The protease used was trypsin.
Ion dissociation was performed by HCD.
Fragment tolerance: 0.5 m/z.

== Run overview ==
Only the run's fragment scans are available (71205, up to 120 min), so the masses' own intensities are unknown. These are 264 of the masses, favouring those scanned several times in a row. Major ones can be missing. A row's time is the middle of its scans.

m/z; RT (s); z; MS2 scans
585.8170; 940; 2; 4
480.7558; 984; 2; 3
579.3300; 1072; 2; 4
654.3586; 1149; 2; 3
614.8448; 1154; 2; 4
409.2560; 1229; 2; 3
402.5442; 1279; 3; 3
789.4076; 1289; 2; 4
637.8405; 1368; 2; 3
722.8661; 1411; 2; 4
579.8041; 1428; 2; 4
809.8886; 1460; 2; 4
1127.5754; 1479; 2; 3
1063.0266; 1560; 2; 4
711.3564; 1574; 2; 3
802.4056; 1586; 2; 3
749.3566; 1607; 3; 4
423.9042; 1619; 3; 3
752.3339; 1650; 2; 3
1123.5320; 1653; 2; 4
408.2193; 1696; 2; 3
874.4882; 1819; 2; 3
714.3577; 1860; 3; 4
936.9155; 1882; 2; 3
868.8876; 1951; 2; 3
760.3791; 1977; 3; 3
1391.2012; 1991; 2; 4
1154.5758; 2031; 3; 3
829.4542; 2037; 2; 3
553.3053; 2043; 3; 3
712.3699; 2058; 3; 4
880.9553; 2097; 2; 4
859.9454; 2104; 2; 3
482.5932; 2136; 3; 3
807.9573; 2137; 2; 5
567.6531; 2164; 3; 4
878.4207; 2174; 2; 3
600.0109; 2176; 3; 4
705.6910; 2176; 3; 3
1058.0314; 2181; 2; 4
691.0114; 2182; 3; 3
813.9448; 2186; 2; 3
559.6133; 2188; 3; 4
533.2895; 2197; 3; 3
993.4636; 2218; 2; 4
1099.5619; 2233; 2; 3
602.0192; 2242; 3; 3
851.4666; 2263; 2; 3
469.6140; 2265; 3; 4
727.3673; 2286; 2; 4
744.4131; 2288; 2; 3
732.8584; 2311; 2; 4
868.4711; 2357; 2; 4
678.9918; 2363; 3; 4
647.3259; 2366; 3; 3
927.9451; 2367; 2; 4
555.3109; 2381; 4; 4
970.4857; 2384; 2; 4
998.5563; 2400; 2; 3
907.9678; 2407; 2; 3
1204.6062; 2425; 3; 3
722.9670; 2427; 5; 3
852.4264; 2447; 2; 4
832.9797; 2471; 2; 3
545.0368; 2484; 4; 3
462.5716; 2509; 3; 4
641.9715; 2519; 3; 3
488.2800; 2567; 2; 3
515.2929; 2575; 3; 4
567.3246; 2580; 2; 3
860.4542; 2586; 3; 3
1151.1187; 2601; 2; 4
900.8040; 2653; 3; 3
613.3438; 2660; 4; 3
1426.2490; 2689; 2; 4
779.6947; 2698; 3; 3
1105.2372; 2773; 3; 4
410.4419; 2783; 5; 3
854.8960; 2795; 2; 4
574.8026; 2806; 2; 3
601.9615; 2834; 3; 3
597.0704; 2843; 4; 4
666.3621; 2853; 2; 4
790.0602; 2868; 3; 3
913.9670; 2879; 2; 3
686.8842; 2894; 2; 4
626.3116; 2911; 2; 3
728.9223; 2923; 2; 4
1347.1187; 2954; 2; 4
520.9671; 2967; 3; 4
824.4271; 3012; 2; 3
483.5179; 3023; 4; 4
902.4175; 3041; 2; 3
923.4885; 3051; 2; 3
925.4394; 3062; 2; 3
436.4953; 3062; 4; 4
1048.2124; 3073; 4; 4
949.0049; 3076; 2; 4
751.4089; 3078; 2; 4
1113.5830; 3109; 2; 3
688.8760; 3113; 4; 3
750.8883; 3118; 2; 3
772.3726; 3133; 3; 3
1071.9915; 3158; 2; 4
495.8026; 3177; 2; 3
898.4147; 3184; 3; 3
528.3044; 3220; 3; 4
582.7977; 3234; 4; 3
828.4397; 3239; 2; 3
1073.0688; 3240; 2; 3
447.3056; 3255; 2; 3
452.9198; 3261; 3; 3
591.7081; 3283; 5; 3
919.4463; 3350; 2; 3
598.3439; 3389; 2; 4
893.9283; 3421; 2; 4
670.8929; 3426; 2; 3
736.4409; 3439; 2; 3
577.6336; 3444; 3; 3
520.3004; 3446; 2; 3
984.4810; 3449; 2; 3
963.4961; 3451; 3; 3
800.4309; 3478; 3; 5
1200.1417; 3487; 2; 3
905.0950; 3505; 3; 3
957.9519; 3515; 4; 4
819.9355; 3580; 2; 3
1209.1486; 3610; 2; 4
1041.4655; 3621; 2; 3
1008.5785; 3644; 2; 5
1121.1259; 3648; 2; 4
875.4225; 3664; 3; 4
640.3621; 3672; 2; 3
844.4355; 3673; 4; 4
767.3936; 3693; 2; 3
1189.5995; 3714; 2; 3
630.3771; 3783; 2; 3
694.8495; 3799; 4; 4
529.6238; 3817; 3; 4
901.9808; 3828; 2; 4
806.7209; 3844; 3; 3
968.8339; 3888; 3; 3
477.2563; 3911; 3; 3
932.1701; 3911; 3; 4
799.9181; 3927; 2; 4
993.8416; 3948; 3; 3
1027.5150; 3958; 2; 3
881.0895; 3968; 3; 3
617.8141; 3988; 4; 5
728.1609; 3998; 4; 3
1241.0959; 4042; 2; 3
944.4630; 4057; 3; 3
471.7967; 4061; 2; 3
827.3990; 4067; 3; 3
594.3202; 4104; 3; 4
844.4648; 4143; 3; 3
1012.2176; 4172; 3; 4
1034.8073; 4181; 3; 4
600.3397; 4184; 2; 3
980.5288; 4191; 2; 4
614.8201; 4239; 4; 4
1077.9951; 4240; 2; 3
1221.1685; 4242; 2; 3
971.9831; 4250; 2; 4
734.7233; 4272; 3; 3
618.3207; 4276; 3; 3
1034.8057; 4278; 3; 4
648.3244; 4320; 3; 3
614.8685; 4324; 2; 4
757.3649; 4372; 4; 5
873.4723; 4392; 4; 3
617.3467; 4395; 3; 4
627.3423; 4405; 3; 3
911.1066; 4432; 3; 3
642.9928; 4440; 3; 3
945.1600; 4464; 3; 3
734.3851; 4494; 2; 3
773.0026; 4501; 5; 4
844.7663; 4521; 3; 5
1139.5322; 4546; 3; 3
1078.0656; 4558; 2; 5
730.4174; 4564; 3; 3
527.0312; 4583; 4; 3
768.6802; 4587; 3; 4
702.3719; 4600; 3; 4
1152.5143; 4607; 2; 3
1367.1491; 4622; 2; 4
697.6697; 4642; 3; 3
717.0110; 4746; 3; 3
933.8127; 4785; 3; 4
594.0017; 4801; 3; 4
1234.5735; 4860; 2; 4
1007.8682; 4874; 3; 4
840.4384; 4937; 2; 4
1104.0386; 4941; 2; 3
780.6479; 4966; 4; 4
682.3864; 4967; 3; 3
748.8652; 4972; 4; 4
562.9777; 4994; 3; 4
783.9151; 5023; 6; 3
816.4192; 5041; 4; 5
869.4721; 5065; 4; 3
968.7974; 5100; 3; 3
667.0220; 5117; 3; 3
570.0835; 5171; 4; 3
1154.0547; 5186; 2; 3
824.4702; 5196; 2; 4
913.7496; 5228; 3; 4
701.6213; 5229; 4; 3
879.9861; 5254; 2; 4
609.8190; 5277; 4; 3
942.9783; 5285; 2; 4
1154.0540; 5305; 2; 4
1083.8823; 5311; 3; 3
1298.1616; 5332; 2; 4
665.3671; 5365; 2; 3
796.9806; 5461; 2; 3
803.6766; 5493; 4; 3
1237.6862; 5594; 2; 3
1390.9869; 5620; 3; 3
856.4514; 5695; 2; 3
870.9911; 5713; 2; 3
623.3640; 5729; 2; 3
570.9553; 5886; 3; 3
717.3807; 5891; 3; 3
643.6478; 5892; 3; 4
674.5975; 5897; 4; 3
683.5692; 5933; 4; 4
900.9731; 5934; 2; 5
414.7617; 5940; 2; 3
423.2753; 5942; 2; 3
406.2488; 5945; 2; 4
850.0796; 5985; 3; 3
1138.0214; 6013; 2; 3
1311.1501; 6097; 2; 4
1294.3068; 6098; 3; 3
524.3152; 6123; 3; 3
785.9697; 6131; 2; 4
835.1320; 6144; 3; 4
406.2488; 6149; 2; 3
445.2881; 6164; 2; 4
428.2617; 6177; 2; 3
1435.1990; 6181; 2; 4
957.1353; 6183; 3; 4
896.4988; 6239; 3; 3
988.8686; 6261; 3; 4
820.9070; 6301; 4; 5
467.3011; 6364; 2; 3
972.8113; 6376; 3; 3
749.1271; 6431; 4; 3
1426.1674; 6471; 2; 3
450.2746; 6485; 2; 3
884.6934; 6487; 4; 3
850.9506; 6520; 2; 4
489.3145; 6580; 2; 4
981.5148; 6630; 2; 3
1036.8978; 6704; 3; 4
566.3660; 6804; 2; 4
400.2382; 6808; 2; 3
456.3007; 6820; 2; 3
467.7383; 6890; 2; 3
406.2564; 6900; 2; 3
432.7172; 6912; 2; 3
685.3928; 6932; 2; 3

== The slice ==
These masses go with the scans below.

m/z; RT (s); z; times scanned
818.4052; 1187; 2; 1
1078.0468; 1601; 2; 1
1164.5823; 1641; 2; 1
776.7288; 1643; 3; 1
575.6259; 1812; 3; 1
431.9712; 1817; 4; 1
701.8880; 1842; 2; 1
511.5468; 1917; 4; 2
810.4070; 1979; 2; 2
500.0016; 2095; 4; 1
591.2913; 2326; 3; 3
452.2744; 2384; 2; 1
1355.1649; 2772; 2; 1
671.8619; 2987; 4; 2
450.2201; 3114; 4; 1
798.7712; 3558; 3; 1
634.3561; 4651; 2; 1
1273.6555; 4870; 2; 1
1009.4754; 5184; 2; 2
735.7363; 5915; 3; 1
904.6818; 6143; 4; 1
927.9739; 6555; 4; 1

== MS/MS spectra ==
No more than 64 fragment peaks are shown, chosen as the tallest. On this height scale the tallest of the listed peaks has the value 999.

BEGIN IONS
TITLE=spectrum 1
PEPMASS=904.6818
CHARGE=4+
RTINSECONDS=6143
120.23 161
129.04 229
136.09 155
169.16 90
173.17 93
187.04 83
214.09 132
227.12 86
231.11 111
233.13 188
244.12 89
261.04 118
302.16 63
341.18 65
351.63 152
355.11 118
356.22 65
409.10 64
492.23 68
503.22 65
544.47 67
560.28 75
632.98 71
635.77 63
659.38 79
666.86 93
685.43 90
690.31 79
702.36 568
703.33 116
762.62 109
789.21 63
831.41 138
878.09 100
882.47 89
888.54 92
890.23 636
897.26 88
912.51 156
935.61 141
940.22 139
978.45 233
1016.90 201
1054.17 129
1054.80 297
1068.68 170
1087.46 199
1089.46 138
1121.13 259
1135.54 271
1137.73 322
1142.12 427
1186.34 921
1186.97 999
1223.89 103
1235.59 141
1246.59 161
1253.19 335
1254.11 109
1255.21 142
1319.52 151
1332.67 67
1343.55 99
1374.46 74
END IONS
Explained peaks:
- y3++ +GLR, 173.17
- y4 +F, 492.23
- y6 +PL, 702.36
- y6++, 351.63
- y7 +E, 831.41
- y8 +F, 978.45
- y10 +EQ, 1235.59
- y11 +P, 1332.67
- y11++, 666.86
- y17++, 1054.17
- y6-NH3, 685.43
- b4-H2O, 503.22
- b21-H2O++, 1246.59
- b2-H2O or b4++, 261.04
- y18++ or y9-NH3, 1089.46
- b19++ or b29-H2O+++, 1142.12
- b22++ or b11-H2O, 1319.52
- y6 isotope, 703.33
Ranked matches:
#1 FMELAFQHM(ox)ADTADRLNEFPEQFEPLFGLR, 0.60
#2 FM(ox)ELAFQHMADTADRLNEFPEQFEPLFGLR, 0.25

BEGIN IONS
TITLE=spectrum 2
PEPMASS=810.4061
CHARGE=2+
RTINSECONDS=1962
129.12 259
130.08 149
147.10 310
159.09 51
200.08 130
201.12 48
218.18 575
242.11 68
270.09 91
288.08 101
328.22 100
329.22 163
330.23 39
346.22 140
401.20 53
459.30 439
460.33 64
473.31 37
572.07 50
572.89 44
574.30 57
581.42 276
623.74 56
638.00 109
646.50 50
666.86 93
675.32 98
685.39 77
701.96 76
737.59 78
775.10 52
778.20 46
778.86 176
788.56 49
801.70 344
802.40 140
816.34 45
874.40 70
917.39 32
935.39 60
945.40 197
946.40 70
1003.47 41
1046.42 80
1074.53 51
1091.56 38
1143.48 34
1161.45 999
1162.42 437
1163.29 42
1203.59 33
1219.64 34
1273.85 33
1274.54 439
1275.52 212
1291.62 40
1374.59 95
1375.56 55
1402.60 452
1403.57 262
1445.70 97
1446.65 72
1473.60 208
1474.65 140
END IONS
Explained peaks:
- y1 +K, 147.10
- y2 +A, 218.18
- y3 +Q, 346.22
- y4 +L, 459.30
- y5 +D, 574.30
- y6 +T, 675.32
- y8 +ME, 935.39
- y9 +R, 1091.56
- y10 +Q, 1219.64
- y11++ +L, 666.86
- b2 +AS, 159.09
- b3 +E, 288.08
- b4 +L, 401.20
- b6 +QR, 685.39
- b7 +M, 816.34
- b8 +E, 945.40
- b8++, 473.31
- b9 +T, 1046.42
- b10 +D, 1161.45
- b10++, 581.42
- b11 +L, 1274.54
- b11++, 638.00
- b12 +Q, 1402.60
- b13 +A, 1473.60
- y1-H2O, 129.12
- y2-H2O, 200.08
- y3-H2O, 328.22
- y3-NH3, 329.22
- y9-NH3, 1074.53
- b3-H2O, 270.09
- b10-H2O, 1143.48
- a12, 1374.59
- a13, 1445.70
- parent-H2O++, 801.70
- y4 isotope, 460.33
- b8 isotope, 946.40
- b10 isotope, 1162.42
- b11 isotope, 1275.52
- b12 isotope, 1403.57
- b13 isotope, 1474.65
Ranked matches:
#1 ASELQRMETDLQAK, 0.99

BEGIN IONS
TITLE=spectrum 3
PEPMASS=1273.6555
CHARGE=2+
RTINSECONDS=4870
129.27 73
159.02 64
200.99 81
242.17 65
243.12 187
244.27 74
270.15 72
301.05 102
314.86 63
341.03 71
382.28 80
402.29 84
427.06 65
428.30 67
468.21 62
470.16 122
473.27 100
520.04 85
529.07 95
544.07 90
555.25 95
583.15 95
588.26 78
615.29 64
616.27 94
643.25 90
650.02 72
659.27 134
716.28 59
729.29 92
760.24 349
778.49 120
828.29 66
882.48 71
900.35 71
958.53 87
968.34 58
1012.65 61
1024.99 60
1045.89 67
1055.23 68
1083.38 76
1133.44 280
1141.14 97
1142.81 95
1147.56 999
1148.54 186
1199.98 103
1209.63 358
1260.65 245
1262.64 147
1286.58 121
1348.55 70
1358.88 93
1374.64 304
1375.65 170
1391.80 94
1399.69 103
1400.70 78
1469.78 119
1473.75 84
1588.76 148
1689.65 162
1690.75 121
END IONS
Explained peaks: -
Ranked matches: unknown

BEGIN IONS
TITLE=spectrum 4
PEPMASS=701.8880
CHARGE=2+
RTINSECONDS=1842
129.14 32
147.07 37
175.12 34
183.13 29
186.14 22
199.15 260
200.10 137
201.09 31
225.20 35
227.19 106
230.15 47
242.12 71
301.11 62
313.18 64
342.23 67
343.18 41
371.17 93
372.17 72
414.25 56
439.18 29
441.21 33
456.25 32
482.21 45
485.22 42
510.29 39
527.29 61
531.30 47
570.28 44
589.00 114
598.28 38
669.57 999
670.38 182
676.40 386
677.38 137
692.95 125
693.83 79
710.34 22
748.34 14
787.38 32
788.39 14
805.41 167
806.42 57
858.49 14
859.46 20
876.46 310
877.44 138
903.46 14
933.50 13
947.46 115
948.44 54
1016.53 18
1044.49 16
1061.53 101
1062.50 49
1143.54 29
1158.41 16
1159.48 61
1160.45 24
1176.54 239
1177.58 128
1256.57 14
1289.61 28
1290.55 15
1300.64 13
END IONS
Explained peaks:
- y1 +K, 147.07
- y5, 676.40
- y6 +E, 805.41
- y7 +A, 876.46
- y8 +A, 947.46
- y9 +N, 1061.53
- y9++, 531.30
- y10 +D, 1176.54
- y10++, 589.00
- y11 +L, 1289.61
- b2 +LL, 227.19
- b3 +D, 342.23
- b4 +N, 456.25
- b5 +A, 527.29
- b6 +A, 598.28
- b10, 1143.54
- b11 +I, 1256.57
- y1-H2O, 129.14
- y2-H2O, 242.12
- y6-H2O, 787.38
- y7-H2O, 858.49
- y7-NH3, 859.46
- y9-NH3, 1044.49
- y10-NH3, 1159.48
- b4-NH3, 439.18
- b5-NH3, 510.29
- b7-NH3, 710.34
- a2, 199.15
- a6, 570.28
- parent-H2O++, 692.95
- y5 isotope, 677.38
- y7 isotope, 877.44
- y8 isotope, 948.44
- y9 isotope, 1062.50
- y10-NH3 isotope, 1160.45
- y10 isotope, 1177.58
- y11 isotope, 1290.55
Ranked matches:
#1 LLDNAAEPYRIK, 0.99

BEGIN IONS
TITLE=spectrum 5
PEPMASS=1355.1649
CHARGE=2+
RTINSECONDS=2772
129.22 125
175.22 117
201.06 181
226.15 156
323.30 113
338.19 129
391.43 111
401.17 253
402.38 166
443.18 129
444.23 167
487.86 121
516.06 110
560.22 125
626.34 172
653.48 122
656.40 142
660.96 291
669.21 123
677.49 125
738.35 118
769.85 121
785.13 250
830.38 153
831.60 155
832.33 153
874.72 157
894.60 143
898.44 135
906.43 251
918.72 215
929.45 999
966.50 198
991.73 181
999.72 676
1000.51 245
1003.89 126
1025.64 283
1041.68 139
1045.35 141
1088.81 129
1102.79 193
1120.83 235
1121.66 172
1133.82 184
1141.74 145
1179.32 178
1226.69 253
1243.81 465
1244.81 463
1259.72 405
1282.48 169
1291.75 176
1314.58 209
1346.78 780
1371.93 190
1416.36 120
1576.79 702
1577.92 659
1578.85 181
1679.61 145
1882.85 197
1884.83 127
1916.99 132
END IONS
Explained peaks: -
Ranked matches: unknown

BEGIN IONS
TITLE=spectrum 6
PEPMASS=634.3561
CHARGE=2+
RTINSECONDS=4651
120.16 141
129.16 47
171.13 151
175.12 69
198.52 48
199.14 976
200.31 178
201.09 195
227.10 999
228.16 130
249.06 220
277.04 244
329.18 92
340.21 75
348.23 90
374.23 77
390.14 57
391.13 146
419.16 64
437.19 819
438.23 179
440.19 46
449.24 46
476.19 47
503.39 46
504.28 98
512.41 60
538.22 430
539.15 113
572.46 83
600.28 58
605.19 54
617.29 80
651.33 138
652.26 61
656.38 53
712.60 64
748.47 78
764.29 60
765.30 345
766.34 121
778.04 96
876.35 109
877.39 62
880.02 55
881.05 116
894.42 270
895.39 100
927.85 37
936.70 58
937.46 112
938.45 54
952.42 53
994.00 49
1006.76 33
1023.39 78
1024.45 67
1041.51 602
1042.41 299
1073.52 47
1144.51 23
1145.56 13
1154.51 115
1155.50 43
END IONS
Explained peaks:
- y3 +LHA, 340.21
- y4 +P, 437.19
- y5 +T, 538.22
- y6 +L, 651.33
- y7 +N, 765.30
- y8 +E, 894.42
- y9 +F, 1041.51
- y10 +L, 1154.51
- b3 +ILF, 374.23
- b5 +EN, 617.29
- y4-H2O, 419.16
- y8-H2O, 876.35
- b5-NH3, 600.28
- a2, 199.14
- y2 or b2, 227.10
- imm. F, 120.16
- y4 isotope, 438.23
- y5 isotope, 539.15
- y6 isotope, 652.26
- y7 isotope, 766.34
- y8 isotope, 895.39
- y9 isotope, 1042.41
- y10 isotope, 1155.50
Ranked matches:
#1 ILFENLTPLHA, 0.99

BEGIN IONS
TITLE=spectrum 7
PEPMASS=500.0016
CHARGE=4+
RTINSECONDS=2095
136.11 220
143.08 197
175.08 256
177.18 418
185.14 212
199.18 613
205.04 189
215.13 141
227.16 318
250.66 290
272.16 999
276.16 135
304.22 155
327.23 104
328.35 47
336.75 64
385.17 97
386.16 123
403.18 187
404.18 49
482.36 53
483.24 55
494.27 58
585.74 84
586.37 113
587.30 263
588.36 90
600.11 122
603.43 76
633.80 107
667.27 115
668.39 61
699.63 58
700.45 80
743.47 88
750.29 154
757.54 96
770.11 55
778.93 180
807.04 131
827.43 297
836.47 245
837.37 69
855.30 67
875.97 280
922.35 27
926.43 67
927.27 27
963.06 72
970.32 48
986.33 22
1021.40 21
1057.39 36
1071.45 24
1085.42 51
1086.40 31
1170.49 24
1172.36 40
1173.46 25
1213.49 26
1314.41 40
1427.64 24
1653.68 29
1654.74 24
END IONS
Explained peaks:
- y1 +R, 175.08
- y2 +P, 272.16
- y3 +L, 385.17
- y9, 1170.49
- y9++, 585.74
- b2 +AA, 143.08
- b4++ +AG, 136.11
- b10, 827.43
- b13+++ +RSH, 403.18
- b16++ +M(ox)EE, 807.04
- b11-H2O++, 483.24
Ranked matches:
#1 AAAGISSPATRSHM(ox)EELPR, 0.65

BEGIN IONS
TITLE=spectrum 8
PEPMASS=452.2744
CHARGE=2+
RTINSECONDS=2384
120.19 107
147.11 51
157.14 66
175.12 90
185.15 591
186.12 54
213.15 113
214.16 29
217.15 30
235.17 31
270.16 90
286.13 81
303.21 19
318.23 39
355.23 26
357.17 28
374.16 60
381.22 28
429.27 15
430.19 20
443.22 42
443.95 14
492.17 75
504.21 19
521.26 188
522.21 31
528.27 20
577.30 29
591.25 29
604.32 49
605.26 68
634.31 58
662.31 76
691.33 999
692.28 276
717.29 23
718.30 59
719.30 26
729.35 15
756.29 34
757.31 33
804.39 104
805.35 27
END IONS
Explained peaks:
- y1 +R, 175.12
- y2 +Q, 303.21
- y3 +A, 374.16
- y4 +F, 521.26
- y5 +L, 634.31
- y6 +G, 691.33
- y7 +I, 804.39
- b2 +VI, 213.15
- b3 +G, 270.16
- b7, 729.35
- y1-H2O, 157.14
- y2-NH3, 286.13
- y3-NH3, 357.17
- y4-NH3, 504.21
- a2, 185.15
- a4, 355.23
- parent-H2O++, 443.22
- imm. F, 120.19
- y4 isotope, 522.21
- y6 isotope, 692.28
- y7 isotope, 805.35
Ranked matches:
#1 VIGLFAQR, 0.99

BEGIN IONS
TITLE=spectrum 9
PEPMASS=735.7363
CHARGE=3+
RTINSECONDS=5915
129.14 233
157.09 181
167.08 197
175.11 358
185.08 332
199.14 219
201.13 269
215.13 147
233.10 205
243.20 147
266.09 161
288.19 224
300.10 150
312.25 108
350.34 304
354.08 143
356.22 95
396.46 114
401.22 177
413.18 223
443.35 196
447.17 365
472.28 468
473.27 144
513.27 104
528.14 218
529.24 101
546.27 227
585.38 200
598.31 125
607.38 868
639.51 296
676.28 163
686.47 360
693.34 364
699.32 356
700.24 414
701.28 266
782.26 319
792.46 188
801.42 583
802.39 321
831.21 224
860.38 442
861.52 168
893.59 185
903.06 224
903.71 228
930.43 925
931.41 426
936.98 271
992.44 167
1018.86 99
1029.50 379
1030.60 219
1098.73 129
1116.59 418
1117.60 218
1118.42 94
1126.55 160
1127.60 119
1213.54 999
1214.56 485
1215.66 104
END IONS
Explained peaks:
- y1 +R, 175.11
- y2 +L, 288.19
- y3 +I, 401.22
- y3++, 201.13
- y4 +A, 472.28
- y5 +I, 585.38
- y6 +T, 686.47
- y7 +D, 801.42
- y8 +E, 930.43
- y10 +SV, 1116.59
- y11 +P, 1213.54
- y11++, 607.38
- b3 +FQK(carb), 447.17
- b4 +V, 546.27
- b5 +F, 693.34
- b6 +V, 792.46
- b8 +AE, 992.44
- b16++, 903.06
- y1-H2O, 157.09
- y11-H2O++, 598.31
- b5-NH3, 676.28
- y9 or y18++, 1029.50
- y4 isotope, 473.27
- y7 isotope, 802.39
- y8 isotope, 931.41
- y10 isotope, 1117.60
- y11 isotope, 1214.56
Ranked matches:
#1 FQK(carb)VFVAEPSVEDTIAILR, 0.60
#2 (carb)-FQKVFVAEPSVEDTIAILR, 0.30

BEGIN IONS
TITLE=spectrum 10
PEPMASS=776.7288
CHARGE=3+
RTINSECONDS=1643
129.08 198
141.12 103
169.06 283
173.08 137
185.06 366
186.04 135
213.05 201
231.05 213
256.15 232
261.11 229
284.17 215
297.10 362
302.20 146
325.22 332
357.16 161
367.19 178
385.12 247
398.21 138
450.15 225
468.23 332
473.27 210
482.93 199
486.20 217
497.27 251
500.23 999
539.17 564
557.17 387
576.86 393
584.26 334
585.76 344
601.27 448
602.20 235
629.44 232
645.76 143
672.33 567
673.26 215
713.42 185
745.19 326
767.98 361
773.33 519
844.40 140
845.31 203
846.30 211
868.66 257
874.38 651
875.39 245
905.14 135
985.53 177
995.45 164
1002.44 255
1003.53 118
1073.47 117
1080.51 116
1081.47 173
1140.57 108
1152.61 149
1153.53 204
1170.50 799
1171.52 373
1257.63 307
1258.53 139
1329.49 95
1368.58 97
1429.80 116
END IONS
Explained peaks:
- y3 +GGK, 261.11
- y6 +PAA, 500.23
- y7 +T, 601.27
- y8 +A, 672.33
- y9 +T, 773.33
- y10 +T, 874.38
- y11 +Q, 1002.44
- y12 +A, 1073.47
- y13 +P, 1170.50
- y13++, 585.76
- y14 +S, 1257.63
- y14++, 629.44
- y16 +TA, 1429.80
- b2 +ET, 231.05
- b3 +A, 302.20
- b9++, 450.15
- y1-H2O, 129.08
- y7-NH3, 584.26
- y11-NH3, 985.53
- y13-NH3, 1153.53
- b2-H2O, 213.05
- b5-H2O, 486.20
- b6-H2O, 557.17
- b4-H2O or y5-H2O, 385.12
- y7 isotope, 602.20
- y8 isotope, 673.26
- y10 isotope, 875.39
- y11 isotope, 1003.53
- y13 isotope, 1171.52
- y14 isotope, 1258.53
Ranked matches:
#1 ETATTAPVQTASPAQTTATPAAGGK, 0.99

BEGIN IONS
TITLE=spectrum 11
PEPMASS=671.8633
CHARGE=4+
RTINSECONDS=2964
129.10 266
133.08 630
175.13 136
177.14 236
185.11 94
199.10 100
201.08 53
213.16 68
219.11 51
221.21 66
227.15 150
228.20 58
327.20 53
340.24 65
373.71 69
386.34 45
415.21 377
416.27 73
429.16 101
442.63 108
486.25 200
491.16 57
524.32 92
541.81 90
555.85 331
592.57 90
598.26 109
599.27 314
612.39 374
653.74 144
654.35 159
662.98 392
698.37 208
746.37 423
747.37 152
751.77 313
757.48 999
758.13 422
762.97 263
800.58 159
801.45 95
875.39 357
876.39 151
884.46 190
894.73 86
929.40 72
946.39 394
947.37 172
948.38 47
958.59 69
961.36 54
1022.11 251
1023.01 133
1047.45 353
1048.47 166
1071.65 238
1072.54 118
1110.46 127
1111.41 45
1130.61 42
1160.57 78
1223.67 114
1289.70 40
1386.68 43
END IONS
Explained peaks: -
Ranked matches: no confident match

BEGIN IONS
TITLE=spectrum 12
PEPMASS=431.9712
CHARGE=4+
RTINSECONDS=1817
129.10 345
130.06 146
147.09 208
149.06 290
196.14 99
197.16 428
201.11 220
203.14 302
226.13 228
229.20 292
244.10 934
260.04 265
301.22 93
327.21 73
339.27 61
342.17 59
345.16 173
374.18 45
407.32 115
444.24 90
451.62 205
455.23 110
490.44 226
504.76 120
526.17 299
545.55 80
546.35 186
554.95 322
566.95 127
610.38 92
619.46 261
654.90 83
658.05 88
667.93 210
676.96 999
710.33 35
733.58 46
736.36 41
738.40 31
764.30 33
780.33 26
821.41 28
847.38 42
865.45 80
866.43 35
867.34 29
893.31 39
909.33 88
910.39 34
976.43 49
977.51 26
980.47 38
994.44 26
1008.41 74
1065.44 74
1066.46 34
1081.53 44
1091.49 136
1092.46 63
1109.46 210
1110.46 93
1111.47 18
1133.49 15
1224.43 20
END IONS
Explained peaks:
- y1 +K, 147.09
- y2 +P, 244.10
- y3 +T, 345.16
- y4 +V, 444.24
- y6 +HE, 710.33
- y8++ +LR, 490.44
- y9++ +E, 554.95
- y10++ +E, 619.46
- y11++ +N(deam), 676.96
- y11+++, 451.62
- y12++ +L, 733.58
- b2 +MQ, 260.04
- y1-H2O, 129.10
- y2-H2O, 226.13
- y9-NH3, 1091.49
- y10-H2O++, 610.38
- y11-H2O++, 667.93
- y9-NH3 isotope, 1092.46
Ranked matches:
#1 MQLN(deam)EELRHEVTPK, 0.85

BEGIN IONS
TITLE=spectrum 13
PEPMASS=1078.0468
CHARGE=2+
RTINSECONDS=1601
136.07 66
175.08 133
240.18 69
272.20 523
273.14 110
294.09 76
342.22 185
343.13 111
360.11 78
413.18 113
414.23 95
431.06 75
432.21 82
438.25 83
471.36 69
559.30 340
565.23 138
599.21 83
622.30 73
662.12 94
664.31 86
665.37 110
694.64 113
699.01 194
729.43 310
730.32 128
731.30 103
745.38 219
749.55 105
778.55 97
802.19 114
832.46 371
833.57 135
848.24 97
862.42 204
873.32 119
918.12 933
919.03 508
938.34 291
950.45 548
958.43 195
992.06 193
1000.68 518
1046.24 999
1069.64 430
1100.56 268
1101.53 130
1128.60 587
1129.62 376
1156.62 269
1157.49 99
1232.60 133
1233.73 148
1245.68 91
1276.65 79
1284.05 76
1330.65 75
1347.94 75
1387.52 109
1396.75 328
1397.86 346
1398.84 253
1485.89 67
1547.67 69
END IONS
Explained peaks:
- y2 +M(ox)K, 294.09
- y6, 665.37
- y7 +L, 778.55
- y9 +AT, 950.45
- b2 +RN(deam), 272.20
- b5 +GHV, 565.23
- b6 +V, 664.31
- b8 +IA, 848.24
- b13, 1276.65
- b16 +TLG, 1547.67
- y8-NH3, 862.42
- y12-H2O, 1232.60
- a4, 438.25
- a7, 749.55
Ranked matches:
#1 RN(deam)GHVVIAGDGQATLGNTVM(ox)K, 0.95

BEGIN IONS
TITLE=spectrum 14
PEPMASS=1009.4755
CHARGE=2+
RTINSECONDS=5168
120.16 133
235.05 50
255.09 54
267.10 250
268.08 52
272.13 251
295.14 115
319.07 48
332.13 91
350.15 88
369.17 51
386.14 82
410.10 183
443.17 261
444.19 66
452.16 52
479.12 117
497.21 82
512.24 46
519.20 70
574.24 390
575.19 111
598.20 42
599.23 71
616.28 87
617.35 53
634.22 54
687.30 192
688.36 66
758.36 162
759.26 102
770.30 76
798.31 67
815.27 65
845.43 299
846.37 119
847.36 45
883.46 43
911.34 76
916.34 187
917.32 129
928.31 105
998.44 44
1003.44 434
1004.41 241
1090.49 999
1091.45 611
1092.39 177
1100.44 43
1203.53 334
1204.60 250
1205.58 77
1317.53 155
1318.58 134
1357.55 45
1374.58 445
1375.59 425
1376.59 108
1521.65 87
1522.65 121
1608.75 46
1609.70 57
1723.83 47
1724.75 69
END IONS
Explained peaks:
- y2 +PR, 272.13
- y3 +N, 386.14
- y4 +G, 443.17
- y5 +M, 574.24
- y6 +I, 687.30
- y7 +A, 758.36
- y8 +S, 845.43
- y9 +A, 916.34
- y10 +S, 1003.44
- y11 +S, 1090.49
- y12 +L, 1203.53
- y13 +N, 1317.53
- y14 +G, 1374.58
- y15 +F, 1521.65
- y16 +S, 1608.75
- y17 +D, 1723.83
- b2 +FF, 295.14
- b3 +D, 410.10
- b4 +S, 497.21
- b7 +FGN, 815.27
- b8 +L, 928.31
- y2-NH3, 255.09
- y3-NH3, 369.17
- y14-NH3, 1357.55
- b4-H2O, 479.12
- b7-NH3, 798.31
- b8-NH3, 911.34
- b9-NH3, 998.44
- a2, 267.10
- a5, 616.28
- y4 isotope, 444.19
- y5 isotope, 575.19
- y6 isotope, 688.36
- y7 isotope, 759.26
- y8 isotope, 846.37
- y9 isotope, 917.32
- y10 isotope, 1004.41
- y11 isotope, 1091.45
- y12 isotope, 1204.60
- y13 isotope, 1318.58
- y14 isotope, 1375.59
- y16 isotope, 1609.70
Ranked matches:
#1 FFDSFGNLSSASAIMGNPR, 0.99

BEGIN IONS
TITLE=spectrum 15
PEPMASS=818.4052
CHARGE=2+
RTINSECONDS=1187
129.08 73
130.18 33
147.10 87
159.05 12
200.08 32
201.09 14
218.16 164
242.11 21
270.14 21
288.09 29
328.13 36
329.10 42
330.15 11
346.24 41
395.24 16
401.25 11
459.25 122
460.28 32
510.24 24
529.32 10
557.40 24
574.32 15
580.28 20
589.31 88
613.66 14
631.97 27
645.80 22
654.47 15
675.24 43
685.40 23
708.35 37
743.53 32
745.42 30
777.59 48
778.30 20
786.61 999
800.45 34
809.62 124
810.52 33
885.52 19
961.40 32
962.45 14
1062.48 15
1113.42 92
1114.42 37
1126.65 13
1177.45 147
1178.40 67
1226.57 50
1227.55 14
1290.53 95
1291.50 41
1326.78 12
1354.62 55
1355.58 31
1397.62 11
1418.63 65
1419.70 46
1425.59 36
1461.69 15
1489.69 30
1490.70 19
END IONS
Against scan 2, the neutral mass is about 16.00 Da heavier. Recurring here: that scan's b3, b6, y1, y2, y3, y4, y5 and y6. Moved by the same mass, divided by the ion's charge: scan 2's b8 to 961.40, b9 to 1062.48, b10 to 1177.45, b10++ to 589.31, b11 to 1290.53.
Explained peaks:
- y1 +K, 147.10
- y2 +A, 218.16
- y3 +Q, 346.24
- y4 +L, 459.25
- y5 +D, 574.32
- y6 +T, 675.24
- b2 +AS, 159.05
- b3 +E, 288.09
- b6 +LQR, 685.40
- b8 +M(ox)E, 961.40
- b9 +T, 1062.48
- b10 +D, 1177.45
- b10++, 589.31
- b11 +L, 1290.53
- b11++, 645.80
- b12 +Q, 1418.63
- b13 +A, 1489.69
- b13++, 745.42
- y1-H2O, 129.08
- y2-H2O, 200.08
- y3-H2O, 328.13
- y3-NH3, 329.10
- y5-NH3, 557.40
- b3-H2O, 270.14
- parent-H2O++, 809.62
- y4 isotope, 460.28
- b8 isotope, 962.45
- b10 isotope, 1178.40
- b11 isotope, 1291.50
- b12 isotope, 1419.70
- b13 isotope, 1490.70
Ranked matches:
#1 ASELQRM(ox)ETDLQAK, 0.99

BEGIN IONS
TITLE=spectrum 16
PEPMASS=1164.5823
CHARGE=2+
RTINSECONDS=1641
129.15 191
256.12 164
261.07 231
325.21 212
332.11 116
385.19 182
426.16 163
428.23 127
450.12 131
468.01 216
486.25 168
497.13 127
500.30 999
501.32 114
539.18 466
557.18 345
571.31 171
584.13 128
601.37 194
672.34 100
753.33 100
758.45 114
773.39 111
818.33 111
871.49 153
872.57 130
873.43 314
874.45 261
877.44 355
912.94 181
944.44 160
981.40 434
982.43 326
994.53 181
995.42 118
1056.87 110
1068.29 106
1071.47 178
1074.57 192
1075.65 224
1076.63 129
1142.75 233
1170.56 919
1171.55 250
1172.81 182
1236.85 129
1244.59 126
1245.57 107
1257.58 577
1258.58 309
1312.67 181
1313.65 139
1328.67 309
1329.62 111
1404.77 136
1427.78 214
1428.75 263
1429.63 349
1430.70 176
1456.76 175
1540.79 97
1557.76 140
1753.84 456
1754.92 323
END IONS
Same neutral mass as scan 10, in a different charge state and at about the same time. Shared peaks include scan 10's y3, y6, y7, y9, y10, y13, y14 and y16.
Explained peaks:
- y3 +GGK, 261.07
- y4 +A, 332.11
- y6 +PA, 500.30
- y7 +T, 601.37
- y9 +TA, 773.39
- y10 +T, 874.45
- y13 +PAQ, 1170.56
- y14 +S, 1257.58
- y15 +A, 1328.67
- y16 +T, 1429.63
- y17 +Q, 1557.76
- y19 +PV, 1753.84
- y19++, 877.44
- y20++ +A, 912.94
- b11, 1071.47
- y1-H2O, 129.15
- y17-NH3, 1540.79
- b5-H2O, 486.25
- b6-H2O, 557.18
- b8-H2O, 753.33
- a9, 871.49
- y5-H2O or b4-H2O, 385.19
- y8 or b7, 672.34
- y6 isotope, 501.32
- y13 isotope, 1171.55
- y14 isotope, 1258.58
- y15 isotope, 1329.62
- y16 isotope, 1430.70
- y19 isotope, 1754.92
Ranked matches:
#1 ETATTAPVQTASPAQTTATPAAGGK, 0.99

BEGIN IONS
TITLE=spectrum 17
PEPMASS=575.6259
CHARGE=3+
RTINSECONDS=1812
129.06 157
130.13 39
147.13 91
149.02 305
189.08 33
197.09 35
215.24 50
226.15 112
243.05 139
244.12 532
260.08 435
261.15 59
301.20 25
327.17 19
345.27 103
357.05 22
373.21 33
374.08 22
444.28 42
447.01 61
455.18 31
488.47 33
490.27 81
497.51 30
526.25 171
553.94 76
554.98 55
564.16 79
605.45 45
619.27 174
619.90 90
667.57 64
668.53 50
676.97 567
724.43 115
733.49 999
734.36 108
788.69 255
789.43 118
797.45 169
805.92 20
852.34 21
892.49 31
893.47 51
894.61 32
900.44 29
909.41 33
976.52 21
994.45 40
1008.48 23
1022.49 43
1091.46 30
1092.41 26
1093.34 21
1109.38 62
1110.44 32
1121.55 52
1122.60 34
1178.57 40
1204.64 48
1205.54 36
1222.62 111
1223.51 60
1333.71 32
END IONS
The same neutral mass as scan 12, at another charge and at about the same time. The peaks in common include that scan's y1, y2, y3, y4, y8++, y10++, y11++ and y12++.
Explained peaks:
- y1 +K, 147.13
- y2 +P, 244.12
- y3 +T, 345.27
- y4 +V, 444.28
- y8++, 490.27
- y10++ +EE, 619.27
- y11++ +N(deam), 676.97
- y12++ +L, 733.49
- y13++ +Q, 797.45
- b2 +MQ, 260.08
- b3 +L, 373.21
- y1-H2O, 129.06
- y2-H2O, 226.15
- y3-H2O, 327.17
- y12-H2O++, 724.43
- y13-H2O++, 788.69
- b2-NH3, 243.05
Ranked matches:
#1 MQLN(deam)EELRHEVTPK, 0.95

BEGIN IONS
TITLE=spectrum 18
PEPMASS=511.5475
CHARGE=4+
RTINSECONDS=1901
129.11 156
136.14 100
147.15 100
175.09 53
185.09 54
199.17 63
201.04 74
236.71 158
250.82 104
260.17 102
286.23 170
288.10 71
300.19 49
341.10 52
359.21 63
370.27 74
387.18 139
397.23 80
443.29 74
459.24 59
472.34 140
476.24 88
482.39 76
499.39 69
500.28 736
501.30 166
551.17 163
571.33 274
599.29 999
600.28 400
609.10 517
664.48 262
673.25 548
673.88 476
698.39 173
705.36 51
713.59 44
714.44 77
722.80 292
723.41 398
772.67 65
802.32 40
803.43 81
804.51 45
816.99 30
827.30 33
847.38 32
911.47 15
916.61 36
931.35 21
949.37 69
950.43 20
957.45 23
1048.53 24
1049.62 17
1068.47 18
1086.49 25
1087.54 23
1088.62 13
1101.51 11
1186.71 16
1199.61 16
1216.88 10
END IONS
Explained peaks:
- y1 +K, 147.15
- y2 +L, 260.17
- y3 +H, 397.23
- y3++, 199.17
- y6 +LRH, 803.43
- y7 +L, 916.61
- y9++ +NA, 551.17
- y10++ +D, 609.10
- y11++ +E, 673.25
- y12++ +V, 722.80
- y13++ +V, 772.67
- b2 +MR, 288.10
- b3 +V, 387.18
- b4 +L, 500.28
- b4++, 250.82
- b5 +V, 599.29
- b5++, 300.19
- b6 +V, 698.39
- y1-H2O, 129.11
- y11-H2O++, 664.48
- a3, 359.21
- a5, 571.33
- b4 isotope, 501.30
- b5 isotope, 600.28
- y6 isotope, 804.51
Ranked matches:
#1 MRVLVVEDNALLRHHLK, 0.99

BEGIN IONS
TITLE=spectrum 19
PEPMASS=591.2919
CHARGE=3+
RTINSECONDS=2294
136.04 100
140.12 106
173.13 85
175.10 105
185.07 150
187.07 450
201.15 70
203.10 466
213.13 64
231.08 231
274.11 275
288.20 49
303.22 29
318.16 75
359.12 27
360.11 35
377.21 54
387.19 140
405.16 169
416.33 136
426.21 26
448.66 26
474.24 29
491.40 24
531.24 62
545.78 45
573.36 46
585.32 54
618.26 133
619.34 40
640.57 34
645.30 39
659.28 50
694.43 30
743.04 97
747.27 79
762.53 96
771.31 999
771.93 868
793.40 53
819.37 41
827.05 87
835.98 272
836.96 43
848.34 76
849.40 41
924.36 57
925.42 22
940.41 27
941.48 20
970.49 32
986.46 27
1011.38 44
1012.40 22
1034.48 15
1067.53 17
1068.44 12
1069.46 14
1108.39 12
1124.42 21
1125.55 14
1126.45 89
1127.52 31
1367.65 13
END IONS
Explained peaks:
- y1 +R, 175.10
- y2 +Q, 303.22
- y3 +L, 416.33
- y4 +D, 531.24
- y5 +S, 618.26
- y6 +E, 747.27
- y7 +T, 848.34
- y8 +Y, 1011.38
- y9 +L, 1124.42
- y12++ +GFR, 743.04
- y13++ +G, 771.31
- y14++ +E, 835.98
- b2 +TE, 231.08
- b3 +G, 288.20
- b4++ +G, 173.13
- b8, 924.36
- y13-H2O++, 762.53
- y14-H2O++, 827.05
- b2-H2O, 213.13
- b5-H2O, 474.24
- a2, 203.10
- parent-H2O+++, 585.32
- imm. Y, 136.04
- y5 isotope, 619.34
- y7 isotope, 849.40
- b8 isotope, 925.42
- y8 isotope, 1012.40
- y9 isotope, 1125.55
Ranked matches:
#1 TEGGFRLYTESDLQR, 0.99

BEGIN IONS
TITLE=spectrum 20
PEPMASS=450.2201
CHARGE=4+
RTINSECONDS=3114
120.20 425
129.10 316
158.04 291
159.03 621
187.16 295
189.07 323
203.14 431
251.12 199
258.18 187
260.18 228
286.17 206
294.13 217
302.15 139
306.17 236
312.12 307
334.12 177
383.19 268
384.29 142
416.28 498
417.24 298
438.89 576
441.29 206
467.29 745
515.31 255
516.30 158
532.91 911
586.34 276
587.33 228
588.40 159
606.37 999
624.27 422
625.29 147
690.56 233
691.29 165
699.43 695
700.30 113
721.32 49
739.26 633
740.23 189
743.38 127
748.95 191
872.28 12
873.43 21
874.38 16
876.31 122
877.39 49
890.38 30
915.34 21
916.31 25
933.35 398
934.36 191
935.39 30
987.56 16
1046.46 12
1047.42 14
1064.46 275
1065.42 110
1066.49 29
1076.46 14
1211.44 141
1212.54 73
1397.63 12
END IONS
Explained peaks:
- y5, 624.27
- y6 +D, 739.26
- y7 +H, 876.31
- y7++, 438.89
- y8 +G, 933.35
- y8++, 467.29
- y8+++, 312.12
- y9 +M, 1064.46
- y9++, 532.91
- y10 +F, 1211.44
- y10++, 606.37
- y11 +W, 1397.63
- y11++, 699.43
- y12++ +V, 748.95
- b3 +LGM, 302.15
- b5++ +VW, 294.13
- y1-NH3, 158.04
- y6-H2O, 721.32
- y8-H2O, 915.34
- y8-NH3, 916.31
- b4-H2O, 383.19
- imm. F, 120.20
- imm. W, 159.03
- y5 isotope, 625.29
- y6 isotope, 740.23
- y7 isotope, 877.39
- y8 isotope, 934.36
- y9 isotope, 1065.42
- y10 isotope, 1212.54
Ranked matches:
#1 LGMVWFMGHDSSKFR, 0.99

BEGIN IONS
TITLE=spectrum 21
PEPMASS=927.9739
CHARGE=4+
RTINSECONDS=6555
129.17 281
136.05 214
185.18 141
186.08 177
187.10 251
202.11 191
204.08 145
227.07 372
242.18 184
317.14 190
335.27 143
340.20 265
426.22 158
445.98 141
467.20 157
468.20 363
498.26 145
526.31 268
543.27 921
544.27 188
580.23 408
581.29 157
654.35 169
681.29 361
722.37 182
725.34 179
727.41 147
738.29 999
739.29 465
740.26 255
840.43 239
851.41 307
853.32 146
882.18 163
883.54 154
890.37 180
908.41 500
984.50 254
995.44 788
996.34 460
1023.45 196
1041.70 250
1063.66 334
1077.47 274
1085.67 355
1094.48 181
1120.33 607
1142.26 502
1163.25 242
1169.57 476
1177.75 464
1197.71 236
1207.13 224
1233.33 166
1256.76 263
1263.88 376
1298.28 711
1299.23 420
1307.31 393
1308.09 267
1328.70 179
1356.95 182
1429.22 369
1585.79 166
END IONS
Explained peaks:
- y3 +STK, 335.27
- y6 +GGM, 580.23
- y7 +T, 681.29
- y8 +G, 738.29
- y9 +L, 851.41
- y9++, 426.22
- y10 +G, 908.41
- y11 +S, 995.44
- y12 +V, 1094.48
- y26++, 1256.76
- y35+++, 1169.57
- b2 +SN, 202.11
- b8, 853.32
- b20++, 1085.67
- b21++ +I, 1142.26
- b22++ +A, 1177.75
- b24++ +GD, 1263.88
- b25++ +S, 1307.31
- b26++ +V, 1356.95
- y3-H2O, 317.14
- y10-H2O, 890.37
- y12-NH3, 1077.47
- y22-H2O++, 1023.45
- b7-H2O, 722.37
- b25-H2O++, 1298.28
- b5 or y11++, 498.26
- imm. Y, 136.05
- y6 isotope, 581.29
- y8 isotope, 739.29
- y11 isotope, 996.34
Ranked matches:
#1 SNPQAELIKDVYGIDDALRAIAGDSVSGLGTGGMSTK via the M+2 peak, 0.99

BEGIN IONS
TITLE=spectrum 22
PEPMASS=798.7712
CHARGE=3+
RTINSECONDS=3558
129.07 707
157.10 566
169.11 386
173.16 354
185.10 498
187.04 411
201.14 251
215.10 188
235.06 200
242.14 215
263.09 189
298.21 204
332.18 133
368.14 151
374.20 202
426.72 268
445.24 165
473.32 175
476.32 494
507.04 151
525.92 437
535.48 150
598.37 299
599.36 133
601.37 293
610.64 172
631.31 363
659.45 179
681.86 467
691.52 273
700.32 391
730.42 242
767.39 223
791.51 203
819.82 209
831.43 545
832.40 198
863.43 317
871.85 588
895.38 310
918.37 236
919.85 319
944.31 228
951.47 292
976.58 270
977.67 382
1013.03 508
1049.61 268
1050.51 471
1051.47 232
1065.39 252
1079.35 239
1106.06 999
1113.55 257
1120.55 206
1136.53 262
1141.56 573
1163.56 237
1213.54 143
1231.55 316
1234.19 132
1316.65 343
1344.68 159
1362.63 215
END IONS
Explained peaks:
- y3 +ANK, 332.18
- y4 +L, 445.24
- y6 +GE, 631.31
- y7 +V, 730.42
- y8 +T, 831.43
- y12, 1231.55
- y13 +I, 1344.68
- y20++, 1049.61
- y20+++, 700.32
- y21++ +Q, 1113.55
- b2 +PA, 169.11
- b4 +QA, 368.14
- b8++, 426.72
- b9 +V, 951.47
- b9++, 476.32
- b10 +V, 1050.51
- b10++, 525.92
- b11 +I, 1163.56
- b12++ +G, 610.64
- y1-H2O, 129.07
- y8 isotope, 832.40
- b10 isotope, 1051.47
Ranked matches:
#1 PAQAVNRDVVIGETITVGELANK, 0.99

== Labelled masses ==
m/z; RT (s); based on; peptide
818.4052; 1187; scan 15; ASELQRM(ox)ETDLQAK
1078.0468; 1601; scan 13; RN(deam)GHVVIAGDGQATLGNTVM(ox)K
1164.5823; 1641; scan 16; ETATTAPVQTASPAQTTATPAAGGK
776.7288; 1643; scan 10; ETATTAPVQTASPAQTTATPAAGGK
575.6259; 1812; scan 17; MQLN(deam)EELRHEVTPK
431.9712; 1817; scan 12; MQLN(deam)EELRHEVTPK
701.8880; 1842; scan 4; LLDNAAEPYRIK
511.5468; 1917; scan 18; MRVLVVEDNALLRHHLK
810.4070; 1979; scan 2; ASELQRMETDLQAK
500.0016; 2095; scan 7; AAAGISSPATRSHM(ox)EELPR (uncertain)
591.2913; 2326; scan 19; TEGGFRLYTESDLQR
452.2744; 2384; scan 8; VIGLFAQR
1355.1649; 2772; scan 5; unknown
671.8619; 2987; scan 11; unknown
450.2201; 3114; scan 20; LGMVWFMGHDSSKFR
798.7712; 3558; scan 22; PAQAVNRDVVIGETITVGELANK
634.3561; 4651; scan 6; ILFENLTPLHA
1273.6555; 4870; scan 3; unknown
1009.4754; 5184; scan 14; FFDSFGNLSSASAIMGNPR
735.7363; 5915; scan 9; FQK(carb)VFVAEPSVEDTIAILR (site uncertain)
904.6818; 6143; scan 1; FMELAFQHM(ox)ADTADRLNEFPEQFEPLFGLR (site uncertain)
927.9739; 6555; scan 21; SNPQAELIKDVYGIDDALRAIAGDSVSGLGTGGMSTK via the M+2 peak